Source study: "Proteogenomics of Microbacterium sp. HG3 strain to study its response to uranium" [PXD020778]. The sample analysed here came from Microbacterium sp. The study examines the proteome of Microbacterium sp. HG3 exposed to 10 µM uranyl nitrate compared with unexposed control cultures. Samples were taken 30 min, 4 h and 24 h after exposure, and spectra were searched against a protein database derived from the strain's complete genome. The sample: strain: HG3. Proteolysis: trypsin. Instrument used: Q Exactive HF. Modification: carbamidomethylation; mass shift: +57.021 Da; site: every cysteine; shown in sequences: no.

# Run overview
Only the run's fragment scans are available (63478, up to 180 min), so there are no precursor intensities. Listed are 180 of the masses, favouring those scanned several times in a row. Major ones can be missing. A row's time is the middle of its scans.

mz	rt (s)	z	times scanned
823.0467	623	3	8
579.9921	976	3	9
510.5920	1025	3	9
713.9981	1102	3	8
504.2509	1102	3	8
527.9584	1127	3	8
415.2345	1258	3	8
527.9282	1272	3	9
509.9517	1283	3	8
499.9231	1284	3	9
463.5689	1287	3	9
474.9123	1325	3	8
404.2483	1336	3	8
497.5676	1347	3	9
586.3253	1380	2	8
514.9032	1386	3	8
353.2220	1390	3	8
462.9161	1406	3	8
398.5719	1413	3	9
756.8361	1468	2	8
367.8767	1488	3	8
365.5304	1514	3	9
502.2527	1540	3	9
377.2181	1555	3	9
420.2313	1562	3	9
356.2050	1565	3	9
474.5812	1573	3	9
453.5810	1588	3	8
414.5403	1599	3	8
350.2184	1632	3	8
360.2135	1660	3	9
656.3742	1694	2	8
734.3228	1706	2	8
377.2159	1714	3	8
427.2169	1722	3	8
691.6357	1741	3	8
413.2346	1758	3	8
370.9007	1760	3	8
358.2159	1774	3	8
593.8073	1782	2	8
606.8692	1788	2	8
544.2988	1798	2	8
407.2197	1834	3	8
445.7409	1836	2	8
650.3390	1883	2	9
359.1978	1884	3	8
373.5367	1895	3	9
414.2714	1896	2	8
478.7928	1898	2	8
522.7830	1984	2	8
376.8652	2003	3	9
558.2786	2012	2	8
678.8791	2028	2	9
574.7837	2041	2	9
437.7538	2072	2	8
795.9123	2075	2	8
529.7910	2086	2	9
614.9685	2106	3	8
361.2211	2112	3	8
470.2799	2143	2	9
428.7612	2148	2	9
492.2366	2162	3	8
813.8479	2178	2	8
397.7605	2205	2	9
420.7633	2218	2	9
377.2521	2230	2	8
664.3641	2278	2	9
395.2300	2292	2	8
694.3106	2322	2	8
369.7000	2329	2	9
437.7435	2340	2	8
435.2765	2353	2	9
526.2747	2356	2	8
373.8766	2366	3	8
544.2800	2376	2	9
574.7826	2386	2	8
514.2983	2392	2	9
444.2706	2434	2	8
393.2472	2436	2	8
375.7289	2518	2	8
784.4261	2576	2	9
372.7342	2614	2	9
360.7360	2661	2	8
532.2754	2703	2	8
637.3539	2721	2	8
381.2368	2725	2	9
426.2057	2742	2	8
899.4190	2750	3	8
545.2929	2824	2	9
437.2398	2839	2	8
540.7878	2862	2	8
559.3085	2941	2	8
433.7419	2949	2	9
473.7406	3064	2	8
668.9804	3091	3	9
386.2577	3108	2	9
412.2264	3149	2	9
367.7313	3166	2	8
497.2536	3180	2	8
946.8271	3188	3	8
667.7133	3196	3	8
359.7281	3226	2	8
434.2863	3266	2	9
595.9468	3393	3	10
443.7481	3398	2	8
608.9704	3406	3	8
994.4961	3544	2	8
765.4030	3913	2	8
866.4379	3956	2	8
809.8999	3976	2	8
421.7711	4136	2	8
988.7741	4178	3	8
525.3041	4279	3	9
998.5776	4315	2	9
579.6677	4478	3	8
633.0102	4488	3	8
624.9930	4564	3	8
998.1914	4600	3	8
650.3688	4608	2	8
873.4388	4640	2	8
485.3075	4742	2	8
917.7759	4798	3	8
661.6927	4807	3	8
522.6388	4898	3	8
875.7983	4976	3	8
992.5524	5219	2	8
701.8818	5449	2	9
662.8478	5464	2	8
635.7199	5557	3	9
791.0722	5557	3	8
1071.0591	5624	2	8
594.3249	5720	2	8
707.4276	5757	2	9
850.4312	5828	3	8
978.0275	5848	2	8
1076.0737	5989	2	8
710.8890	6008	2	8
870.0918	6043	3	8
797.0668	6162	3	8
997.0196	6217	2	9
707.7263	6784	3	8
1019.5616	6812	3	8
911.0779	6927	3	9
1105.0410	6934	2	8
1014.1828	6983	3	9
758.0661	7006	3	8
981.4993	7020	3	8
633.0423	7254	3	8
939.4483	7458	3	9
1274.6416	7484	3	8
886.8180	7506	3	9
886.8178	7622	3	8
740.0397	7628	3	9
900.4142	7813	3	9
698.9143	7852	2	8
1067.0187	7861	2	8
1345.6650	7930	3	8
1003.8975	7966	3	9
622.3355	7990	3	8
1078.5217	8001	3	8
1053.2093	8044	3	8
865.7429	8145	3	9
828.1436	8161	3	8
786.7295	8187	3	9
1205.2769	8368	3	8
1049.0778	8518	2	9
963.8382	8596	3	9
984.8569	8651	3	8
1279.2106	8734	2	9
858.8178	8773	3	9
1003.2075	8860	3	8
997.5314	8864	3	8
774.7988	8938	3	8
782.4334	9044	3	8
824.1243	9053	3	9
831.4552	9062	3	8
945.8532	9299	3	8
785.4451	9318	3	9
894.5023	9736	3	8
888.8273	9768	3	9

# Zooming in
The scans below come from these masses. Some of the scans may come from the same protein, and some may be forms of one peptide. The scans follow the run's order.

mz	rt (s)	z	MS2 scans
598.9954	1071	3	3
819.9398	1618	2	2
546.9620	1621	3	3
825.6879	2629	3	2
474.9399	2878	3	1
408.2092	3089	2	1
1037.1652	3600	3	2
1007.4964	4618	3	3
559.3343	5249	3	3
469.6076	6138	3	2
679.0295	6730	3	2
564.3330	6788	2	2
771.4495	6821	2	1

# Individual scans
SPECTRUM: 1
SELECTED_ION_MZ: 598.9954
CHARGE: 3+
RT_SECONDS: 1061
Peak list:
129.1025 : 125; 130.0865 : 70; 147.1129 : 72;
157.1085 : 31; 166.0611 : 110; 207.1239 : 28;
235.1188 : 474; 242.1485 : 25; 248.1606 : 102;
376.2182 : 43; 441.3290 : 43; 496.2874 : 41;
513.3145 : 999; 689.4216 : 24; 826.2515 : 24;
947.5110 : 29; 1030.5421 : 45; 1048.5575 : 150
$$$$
Annotation: y1-18 = 129.1025; y1-17 = 130.0865; y1 = 147.1129; internal-PH-28 = 207.1239; internal-PH = 235.1188; internal-IQ = 242.1485; y2 = 248.1606; y3 = 376.2182; b4-17 = 496.2874; b4 = 513.3145; y6 = 689.4216; y8 = 947.5110; y9-18 = 1030.5421; y9 = 1048.5575
Candidate: RKIDPHTEESLIQTK
Certainty: almost certain, 99%
Alternative assignments: none close

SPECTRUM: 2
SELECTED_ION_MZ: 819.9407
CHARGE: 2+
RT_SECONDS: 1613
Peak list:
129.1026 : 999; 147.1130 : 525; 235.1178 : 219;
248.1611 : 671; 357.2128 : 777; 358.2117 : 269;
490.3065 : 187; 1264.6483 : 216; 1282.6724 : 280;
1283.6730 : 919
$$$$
Against scan 1, this peptide measures about 156.10 Da lighter. The peaks in common include scan 1's y1 and y2. Moved by the same mass: scan 1's b4 to 357.2128 (b3 here).
Annotation: y1-18 = 129.1026; y1 = 147.1130; internal-PH = 235.1178; y2 = 248.1611; b3 = 357.2128; y3-18 = 358.2117; y11-18 = 1264.6483; y11 = 1282.6724
Candidate: KIDPHTEESLIQTK
Certainty: about even, 60%
Alternative assignments: none close

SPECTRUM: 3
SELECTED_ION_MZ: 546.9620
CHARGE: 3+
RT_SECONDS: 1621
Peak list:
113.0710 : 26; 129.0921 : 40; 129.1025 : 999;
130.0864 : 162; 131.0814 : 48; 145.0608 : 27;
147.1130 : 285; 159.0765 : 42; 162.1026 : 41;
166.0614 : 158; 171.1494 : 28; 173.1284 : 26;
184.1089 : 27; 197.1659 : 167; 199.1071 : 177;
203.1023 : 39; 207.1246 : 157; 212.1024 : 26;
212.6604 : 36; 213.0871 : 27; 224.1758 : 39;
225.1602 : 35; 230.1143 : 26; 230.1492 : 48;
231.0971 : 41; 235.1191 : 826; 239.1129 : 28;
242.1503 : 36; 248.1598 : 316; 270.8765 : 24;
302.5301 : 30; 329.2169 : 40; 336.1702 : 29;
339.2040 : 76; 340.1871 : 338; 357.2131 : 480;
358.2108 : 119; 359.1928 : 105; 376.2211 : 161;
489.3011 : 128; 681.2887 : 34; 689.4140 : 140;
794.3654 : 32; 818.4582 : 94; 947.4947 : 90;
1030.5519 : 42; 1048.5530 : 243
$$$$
Against scan 1, this peptide measures about 156.10 Da lighter. Shared peaks include scan 1's y1, y2, y3, y6, y8 and y9. Shifted by that mass: that scan's b4 to 357.2131 (b3 here).
Annotation: y1-18 = 129.1025; y1-17 = 130.0864; y1 = 147.1130; internal-TE-28 = 203.1023; internal-PH-28 = 207.1246; internal-QT-18 = 212.1024; internal-DP = 213.0871; b2-18 = 224.1758; b2-17 = 225.1602; internal-QT = 230.1143; y2-18 = 230.1492; internal-TE = 231.0971; internal-PH = 235.1191; internal-HT = 239.1129; internal-IQ = 242.1503; y2 = 248.1598; a3 = 329.2169; b3-18 = 339.2040; b3-17 = 340.1871; b3 = 357.2131; y3-18 = 358.2108; y3-17 = 359.1928; y3 = 376.2211; y4 = 489.3011; y6 = 689.4140; y7 = 818.4582; y8 = 947.4947; y9-18 = 1030.5519; y9 = 1048.5530
Candidate: KIDPHTEESLIQTK
Certainty: almost certain, 99%
Alternative assignments: none close

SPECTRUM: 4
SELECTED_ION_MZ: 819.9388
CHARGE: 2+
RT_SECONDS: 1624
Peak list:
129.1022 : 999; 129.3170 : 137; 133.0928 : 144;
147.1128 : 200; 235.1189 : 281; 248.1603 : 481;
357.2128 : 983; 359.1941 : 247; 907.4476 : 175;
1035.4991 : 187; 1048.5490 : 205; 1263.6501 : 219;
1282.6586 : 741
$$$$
The same neutral mass as scan 3, in a different charge state and at about the same time. Shared peaks include scan 3's b3, y1, y2 and y9.
Annotation: y1-18 = 129.1022; y1 = 147.1128; internal-PH = 235.1189; y2 = 248.1603; b3 = 357.2128; y3-17 = 359.1941; y9 = 1048.5490; b11 = 1263.6501; y11 = 1282.6586
Candidate: KIDPHTEESLIQTK
Certainty: highly likely, 90%
Alternative assignments: none close

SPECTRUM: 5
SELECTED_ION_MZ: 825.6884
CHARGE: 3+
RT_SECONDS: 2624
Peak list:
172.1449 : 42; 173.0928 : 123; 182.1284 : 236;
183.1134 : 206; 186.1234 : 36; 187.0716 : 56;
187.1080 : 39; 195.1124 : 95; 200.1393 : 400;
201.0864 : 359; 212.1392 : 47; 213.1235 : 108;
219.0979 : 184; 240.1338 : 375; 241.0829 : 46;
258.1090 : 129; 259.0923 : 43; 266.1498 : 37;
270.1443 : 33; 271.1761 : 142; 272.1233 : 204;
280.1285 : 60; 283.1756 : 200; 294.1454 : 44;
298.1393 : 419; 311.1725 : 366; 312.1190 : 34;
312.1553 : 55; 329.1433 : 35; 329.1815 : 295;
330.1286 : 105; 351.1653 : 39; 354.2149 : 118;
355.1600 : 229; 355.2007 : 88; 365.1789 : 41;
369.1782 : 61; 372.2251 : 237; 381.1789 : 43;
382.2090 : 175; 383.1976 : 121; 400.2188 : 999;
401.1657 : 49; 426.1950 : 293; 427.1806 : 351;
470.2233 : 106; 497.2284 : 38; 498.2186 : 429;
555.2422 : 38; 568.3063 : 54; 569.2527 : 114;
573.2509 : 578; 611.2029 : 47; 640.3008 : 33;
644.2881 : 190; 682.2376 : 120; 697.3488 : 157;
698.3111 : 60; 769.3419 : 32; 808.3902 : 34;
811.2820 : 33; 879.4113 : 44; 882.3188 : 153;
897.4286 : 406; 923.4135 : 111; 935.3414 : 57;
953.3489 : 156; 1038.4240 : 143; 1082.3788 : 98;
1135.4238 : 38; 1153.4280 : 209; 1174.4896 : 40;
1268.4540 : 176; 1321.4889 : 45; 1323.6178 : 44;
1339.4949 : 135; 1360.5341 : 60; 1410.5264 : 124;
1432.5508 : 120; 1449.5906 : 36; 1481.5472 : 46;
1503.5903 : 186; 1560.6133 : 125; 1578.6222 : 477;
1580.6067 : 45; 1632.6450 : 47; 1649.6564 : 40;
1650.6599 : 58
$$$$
Annotation: a2 = 172.1449; b2-18 = 182.1284; b2-17 = 183.1134; internal-AD = 187.0716; b2 = 200.1393; y2-18 = 201.0864; y2 = 219.0979; b5-18^2 = 240.1338; internal-EE-18 = 241.0829; internal-AAD = 258.1090; internal-EE = 259.0923; internal-AEA = 272.1233; internal-EAP-18 = 280.1285; internal-EAP = 298.1393; b3-18 = 311.1725; internal-AEE-18 = 312.1190; b3-17 = 312.1553; internal-AAAD = 329.1433; b3 = 329.1815; internal-AEE = 330.1286; internal-AEAP = 369.1782; a4 = 372.2251; b4-18 = 382.2090; b4-17 = 383.1976; b4 = 400.2188; internal-AEEA = 401.1657; internal-PAAAD = 426.1950; internal-PAEE = 427.1806; internal-PAEEA = 498.2186; b6 = 568.3063; y6 = 611.2029; y7 = 682.2376; b7 = 697.3488; b8-18 = 808.3902; y8 = 811.2820; b9-18 = 879.4113; y9 = 882.3188; b9 = 897.4286; y10-18 = 935.3414; y10 = 953.3489; y11 = 1082.3788; y12-18 = 1135.4238; y12 = 1153.4280; y13 = 1268.4540; y14-18 = 1321.4889; y14 = 1339.4949; y15 = 1410.5264; y17-18 = 1560.6133; y17 = 1578.6222; y18 = 1649.6564; y18+i = 1650.6599
Candidate: KAEAPAEEAPAAADAEAAEAPAADAE and a calcium ion in place of two protons (+37.947 Da), position not fixed by the fragments
Certainty: highly likely, 90%
Alternative assignments: none close

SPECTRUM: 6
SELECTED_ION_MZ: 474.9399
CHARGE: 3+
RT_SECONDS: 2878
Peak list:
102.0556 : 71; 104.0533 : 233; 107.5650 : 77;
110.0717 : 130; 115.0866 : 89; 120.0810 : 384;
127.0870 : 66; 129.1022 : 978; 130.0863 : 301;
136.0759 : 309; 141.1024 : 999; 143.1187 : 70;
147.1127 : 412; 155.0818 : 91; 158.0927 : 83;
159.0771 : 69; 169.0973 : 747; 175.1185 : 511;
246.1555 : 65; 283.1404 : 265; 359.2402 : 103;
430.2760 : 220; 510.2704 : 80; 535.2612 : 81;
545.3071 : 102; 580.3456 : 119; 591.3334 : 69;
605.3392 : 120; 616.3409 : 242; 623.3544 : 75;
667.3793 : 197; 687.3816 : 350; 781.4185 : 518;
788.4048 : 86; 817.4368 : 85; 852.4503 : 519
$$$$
Annotation: H immonium = 110.0717; y1-17 = 158.0927; y1 = 175.1185; y2 = 246.1555; y3 = 359.2402; y4 = 430.2760; b5 = 510.2704; y5 = 545.3071; b6-18 = 605.3392; y6 = 616.3409; b6 = 623.3544; y7 = 687.3816
Candidate: TLHGTIIAADALAR
Certainty: more likely than not, 80%
Alternative assignments: TLHGTILAADALAR - less likely, 15%
These differ only by I and L, which have the same mass.

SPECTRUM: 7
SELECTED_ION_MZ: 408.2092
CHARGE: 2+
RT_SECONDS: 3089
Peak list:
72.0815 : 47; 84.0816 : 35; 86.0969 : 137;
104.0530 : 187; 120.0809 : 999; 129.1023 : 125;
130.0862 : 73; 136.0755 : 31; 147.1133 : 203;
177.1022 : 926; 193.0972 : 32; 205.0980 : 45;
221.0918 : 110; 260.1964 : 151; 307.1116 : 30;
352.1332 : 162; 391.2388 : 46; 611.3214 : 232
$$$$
Annotation: K-17 immonium = 84.0816; L/I immonium = 86.0969; M immonium = 104.0530; F immonium = 120.0809; y1-18 = 129.1023; y1-17 = 130.0862; Y immonium = 136.0755; y1 = 147.1133; a2 = 177.1022; internal-GY-28 = 193.0972; b2 = 205.0980; internal-GY = 221.0918; y2 = 260.1964; internal-GYM = 352.1332; y3 = 391.2388; y5 = 611.3214
Candidate: GFGYMLK
Certainty: almost certain, 99%
Alternative assignments: none close

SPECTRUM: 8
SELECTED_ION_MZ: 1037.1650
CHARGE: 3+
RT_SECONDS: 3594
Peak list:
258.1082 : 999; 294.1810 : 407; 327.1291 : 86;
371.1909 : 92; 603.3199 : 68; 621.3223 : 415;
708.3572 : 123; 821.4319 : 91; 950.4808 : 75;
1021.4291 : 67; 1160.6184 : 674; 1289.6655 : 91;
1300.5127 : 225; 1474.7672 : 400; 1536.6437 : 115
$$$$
Annotation: b3 = 258.1082; y2 = 294.1810; b4 = 371.1909; y5-18 = 603.3199; y5 = 621.3223; y6 = 708.3572; y7 = 821.4319; y8 = 950.4808; y10 = 1160.6184; y11 = 1289.6655; b12 = 1300.5127; y13 = 1474.7672; b14 = 1536.6437
Candidate: AGELSMDQDTHDVHVGKEPIELSPTEFK
Certainty: highly likely, 90%
Alternative assignments: none close

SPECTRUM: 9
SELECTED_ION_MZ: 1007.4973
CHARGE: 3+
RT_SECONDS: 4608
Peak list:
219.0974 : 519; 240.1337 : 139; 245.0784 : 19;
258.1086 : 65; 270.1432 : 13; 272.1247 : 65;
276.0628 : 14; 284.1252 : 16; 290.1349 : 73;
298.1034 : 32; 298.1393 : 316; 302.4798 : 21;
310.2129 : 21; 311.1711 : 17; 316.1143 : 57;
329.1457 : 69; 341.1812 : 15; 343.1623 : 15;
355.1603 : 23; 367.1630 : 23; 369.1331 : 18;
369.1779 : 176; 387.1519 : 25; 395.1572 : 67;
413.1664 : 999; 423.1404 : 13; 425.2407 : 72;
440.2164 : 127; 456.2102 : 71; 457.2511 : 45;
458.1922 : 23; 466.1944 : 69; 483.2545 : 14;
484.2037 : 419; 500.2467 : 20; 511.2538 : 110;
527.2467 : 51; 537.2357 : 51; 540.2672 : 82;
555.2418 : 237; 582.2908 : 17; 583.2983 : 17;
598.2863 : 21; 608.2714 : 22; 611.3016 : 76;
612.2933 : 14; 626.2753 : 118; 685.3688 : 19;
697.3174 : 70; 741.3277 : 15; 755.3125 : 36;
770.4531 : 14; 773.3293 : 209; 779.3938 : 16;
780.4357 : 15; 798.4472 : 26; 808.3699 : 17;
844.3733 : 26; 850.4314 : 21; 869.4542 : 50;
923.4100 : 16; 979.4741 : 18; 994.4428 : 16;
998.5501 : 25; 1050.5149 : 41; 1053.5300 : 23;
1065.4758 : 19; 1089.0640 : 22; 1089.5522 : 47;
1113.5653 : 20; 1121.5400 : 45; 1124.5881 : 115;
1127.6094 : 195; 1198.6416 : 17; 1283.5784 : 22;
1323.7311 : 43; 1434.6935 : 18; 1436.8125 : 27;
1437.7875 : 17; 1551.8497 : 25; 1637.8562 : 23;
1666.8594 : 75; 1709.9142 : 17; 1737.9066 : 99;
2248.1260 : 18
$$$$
Annotation: y2 = 219.0974; internal-APA = 240.1337; internal-DAA = 258.1086; y3-18 = 272.1247; internal-DAP = 284.1252; y3 = 290.1349; internal-AED-18 = 298.1034; internal-PAE = 298.1393; internal-PVL = 310.2129; internal-APAA = 311.1711; internal-AED = 316.1143; internal-DAAA = 329.1457; y4-18 = 343.1623; internal-DAPA = 355.1603; internal-PAAE = 369.1779; internal-AEDA = 387.1519; internal-PAED = 413.1664; internal-PVLD = 425.2407; internal-PAAEA = 440.2164; internal-DRGK = 457.2511; y5-18 = 458.1922; internal-PAEDA = 484.2037; b4 = 500.2467; internal-PAAEAA = 511.2538; internal-PVLDD = 540.2672; internal-PAEDAA = 555.2418; internal-PVLDDA = 611.3016; b6 = 685.3688; y8-18 = 755.3125; a7 = 770.4531; y8 = 773.3293; b7-18 = 780.4357; b7 = 798.4472; y9 = 844.3733; b16^2 = 869.4542; b9 = 998.5501; b20^2 = 1053.5300; b21^2 = 1089.0640; b22^2 = 1124.5881; b10 = 1127.6094; y14 = 1283.5784; b12 = 1323.7311; b13 = 1436.8125; b14 = 1551.8497; b15 = 1666.8594; a16 = 1709.9142; b16 = 1737.9066; b22 = 2248.1260
Candidate: IDDRGKLSLEPVLDDAPAAEAAPAEDAAAE
Certainty: almost certain, 99%
Alternative assignments: none close

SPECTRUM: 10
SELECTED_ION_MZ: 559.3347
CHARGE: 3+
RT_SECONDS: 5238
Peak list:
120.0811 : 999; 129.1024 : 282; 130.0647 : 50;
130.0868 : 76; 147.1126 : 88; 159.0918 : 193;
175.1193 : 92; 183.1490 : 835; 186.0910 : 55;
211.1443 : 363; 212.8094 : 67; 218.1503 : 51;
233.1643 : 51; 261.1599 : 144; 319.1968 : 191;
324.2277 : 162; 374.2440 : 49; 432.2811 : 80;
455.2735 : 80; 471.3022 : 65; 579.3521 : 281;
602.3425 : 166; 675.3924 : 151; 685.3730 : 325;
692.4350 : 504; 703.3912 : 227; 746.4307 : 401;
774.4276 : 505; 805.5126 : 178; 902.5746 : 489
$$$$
Annotation: F immonium = 120.0811; y1-18 = 129.1024; y1-17 = 130.0868; y1 = 147.1126; internal-PI-28 = 183.1490; internal-PI = 211.1443; y2 = 218.1503; internal-LF-28 = 233.1643; internal-LF = 261.1599; y3 = 319.1968; internal-PIL = 324.2277; internal-ILF = 374.2440; y4 = 432.2811; b5 = 455.2735; y5 = 579.3521; b6 = 602.3425; y13^2 = 675.3924; b7-18 = 685.3730; y6 = 692.4350; b7 = 703.3912; a8 = 746.4307; b8 = 774.4276; y7 = 805.5126; y8 = 902.5746
Candidate: LRGAGFTAPILFLTAK
Certainty: almost certain, 99%
Alternative assignments: none close

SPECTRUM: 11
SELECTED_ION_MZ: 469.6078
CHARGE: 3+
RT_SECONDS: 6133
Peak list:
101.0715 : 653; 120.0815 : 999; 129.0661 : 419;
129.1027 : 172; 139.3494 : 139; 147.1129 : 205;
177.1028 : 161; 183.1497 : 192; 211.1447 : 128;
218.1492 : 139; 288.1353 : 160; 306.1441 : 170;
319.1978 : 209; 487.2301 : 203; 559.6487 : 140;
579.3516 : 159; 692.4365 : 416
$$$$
Compared with scan 10, this peptide measures about 269.18 Da lighter. The peaks in common include scan 10's y1, y2, y3, y5 and y6.
Annotation: a2 = 101.0715; F immonium = 120.0815; b2 = 129.0661; y1-18 = 129.1027; y1 = 147.1129; internal-PI-28 = 183.1497; internal-PI = 211.1447; y2 = 218.1492; internal-GFT-18 = 288.1353; internal-GFT = 306.1441; y3 = 319.1978; b6-18 = 487.2301; y5 = 579.3516; y6 = 692.4365
Candidate: GAGFTAPILFLTAK
Certainty: highly likely, 90%
Alternative assignments: none close

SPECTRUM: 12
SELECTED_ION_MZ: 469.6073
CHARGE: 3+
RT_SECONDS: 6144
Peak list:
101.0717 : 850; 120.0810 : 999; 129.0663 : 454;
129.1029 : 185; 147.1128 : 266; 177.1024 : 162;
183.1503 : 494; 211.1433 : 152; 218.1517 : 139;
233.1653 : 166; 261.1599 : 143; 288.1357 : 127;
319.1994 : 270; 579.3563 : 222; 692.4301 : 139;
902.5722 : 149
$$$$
The same precursor as scan 11 and at about the same time. Shared peaks include that scan's b2, y1, y2, y3, y5 and y6.
Annotation: a2 = 101.0717; F immonium = 120.0810; b2 = 129.0663; y1-18 = 129.1029; y1 = 147.1128; internal-PI-28 = 183.1503; internal-PI = 211.1433; y2 = 218.1517; internal-LF-28 = 233.1653; internal-LF = 261.1599; y3 = 319.1994; y5 = 579.3563; y6 = 692.4301; y8 = 902.5722
Candidate: GAGFTAPILFLTAK
Certainty: almost certain, 99%
Alternative assignments: none close

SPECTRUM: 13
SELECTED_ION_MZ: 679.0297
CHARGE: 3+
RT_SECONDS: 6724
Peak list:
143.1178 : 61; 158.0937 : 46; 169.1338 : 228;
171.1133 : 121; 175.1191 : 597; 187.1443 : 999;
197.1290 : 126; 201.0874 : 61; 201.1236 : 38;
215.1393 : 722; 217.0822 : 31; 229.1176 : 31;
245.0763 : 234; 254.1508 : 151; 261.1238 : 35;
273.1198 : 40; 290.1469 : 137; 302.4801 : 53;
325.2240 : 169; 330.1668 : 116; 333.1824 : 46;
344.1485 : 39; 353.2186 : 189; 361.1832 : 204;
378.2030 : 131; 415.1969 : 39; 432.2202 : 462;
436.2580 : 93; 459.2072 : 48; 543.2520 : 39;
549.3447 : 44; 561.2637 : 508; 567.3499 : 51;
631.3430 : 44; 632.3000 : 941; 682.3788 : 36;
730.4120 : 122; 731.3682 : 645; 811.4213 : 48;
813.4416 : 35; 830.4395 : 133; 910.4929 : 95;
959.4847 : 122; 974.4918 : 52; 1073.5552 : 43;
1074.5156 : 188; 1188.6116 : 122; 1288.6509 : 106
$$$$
Annotation: nothing assigned
Candidate: unidentified

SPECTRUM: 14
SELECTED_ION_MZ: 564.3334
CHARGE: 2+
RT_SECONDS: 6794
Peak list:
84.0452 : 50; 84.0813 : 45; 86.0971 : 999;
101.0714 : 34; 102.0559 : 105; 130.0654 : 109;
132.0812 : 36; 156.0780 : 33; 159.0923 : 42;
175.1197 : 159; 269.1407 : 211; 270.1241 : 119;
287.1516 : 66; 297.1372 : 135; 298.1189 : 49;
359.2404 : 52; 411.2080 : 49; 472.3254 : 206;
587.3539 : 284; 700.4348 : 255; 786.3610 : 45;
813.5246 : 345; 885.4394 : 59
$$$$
Annotation: Q-17 immonium = 84.0452; L/I immonium = 86.0971; a1 = 101.0714; W immonium = 159.0923; y1 = 175.1197; a2 = 287.1516; b2-18 = 297.1372; b2-17 = 298.1189; y3 = 359.2404; b3-17 = 411.2080; y4 = 472.3254; y5 = 587.3539; y6 = 700.4348; y7 = 813.5246
Candidate: QWLLDLLAR
Certainty: almost certain, 99%
Alternative assignments: none close

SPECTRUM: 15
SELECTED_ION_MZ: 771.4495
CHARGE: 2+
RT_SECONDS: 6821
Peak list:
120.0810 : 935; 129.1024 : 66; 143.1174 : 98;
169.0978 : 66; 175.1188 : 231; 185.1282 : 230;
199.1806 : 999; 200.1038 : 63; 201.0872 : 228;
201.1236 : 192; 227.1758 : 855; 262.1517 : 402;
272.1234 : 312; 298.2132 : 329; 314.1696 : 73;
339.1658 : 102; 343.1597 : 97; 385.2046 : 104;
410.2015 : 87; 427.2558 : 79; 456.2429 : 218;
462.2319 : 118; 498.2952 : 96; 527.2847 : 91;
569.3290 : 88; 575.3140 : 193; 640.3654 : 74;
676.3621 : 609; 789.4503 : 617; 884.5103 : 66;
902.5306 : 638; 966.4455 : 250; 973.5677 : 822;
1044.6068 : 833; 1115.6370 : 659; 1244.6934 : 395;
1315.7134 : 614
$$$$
Annotation: y1 = 175.1188; internal-LA = 185.1282; a2 = 199.1806; internal-AE = 201.0872; b2 = 227.1758; y2 = 262.1517; internal-AEA = 272.1234; b3 = 298.2132; internal-LAE = 314.1696; internal-AEAA = 343.1597; b4 = 427.2558; y4 = 462.2319; b5 = 498.2952; b6 = 569.3290; y5 = 575.3140; b7 = 640.3654; y6 = 676.3621; y7 = 789.4503; y8-18 = 884.5103; y8 = 902.5306; y9 = 973.5677; y10 = 1044.6068; y11 = 1115.6370; y12 = 1244.6934; y13 = 1315.7134
Candidate: LLAEAAALLTLAESR
Certainty: almost certain, 99%
Alternative assignments: none close

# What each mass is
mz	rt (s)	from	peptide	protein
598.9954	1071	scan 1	RKIDPHTEESLIQTK	Response regulator transcription factor (A0ACD4B3V8)
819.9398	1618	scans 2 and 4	KIDPHTEESLIQTK	Response regulator transcription factor (A0ACD4B3V8)
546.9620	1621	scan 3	KIDPHTEESLIQTK	Response regulator transcription factor (A0ACD4B3V8)
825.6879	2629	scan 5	KAEAPAEEAPAAADAEAAEAPAADAE plus a calcium ion in place of two protons (+37.947 Da), site not determined	-
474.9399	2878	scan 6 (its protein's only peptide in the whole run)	TLHGTIIAADALAR (I or L uncertain)	DNA topoisomerase (A0AAJ5V6L3) (rests on one peptide)
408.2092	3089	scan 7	GFGYMLK	Response regulator transcription factor (A0ACD4B3V8)
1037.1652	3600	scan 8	AGELSMDQDTHDVHVGKEPIELSPTEFK	Response regulator transcription factor (A0ACD4B3V8)
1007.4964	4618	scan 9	IDDRGKLSLEPVLDDAPAAEAAPAEDAAAE	-
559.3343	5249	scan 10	LRGAGFTAPILFLTAK	Response regulator transcription factor (A0ACD4B3V8)
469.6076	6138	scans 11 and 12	GAGFTAPILFLTAK	Response regulator transcription factor (A0ACD4B3V8)
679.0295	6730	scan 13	unlabelled	-
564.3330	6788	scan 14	QWLLDLLAR	-
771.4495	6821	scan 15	LLAEAAALLTLAESR	-

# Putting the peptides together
- Scans 1, 3, 4, 7, 8, 10, 11 and 12: 6 peptides of Response regulator transcription factor (NMQ05_13535, A0ACD4B3V8, Microbacterium maritypicum). These scans cover residues 69-84, 133-160, 203-217 and 219-225 of its 230 residues. Scan 2 may belong here too.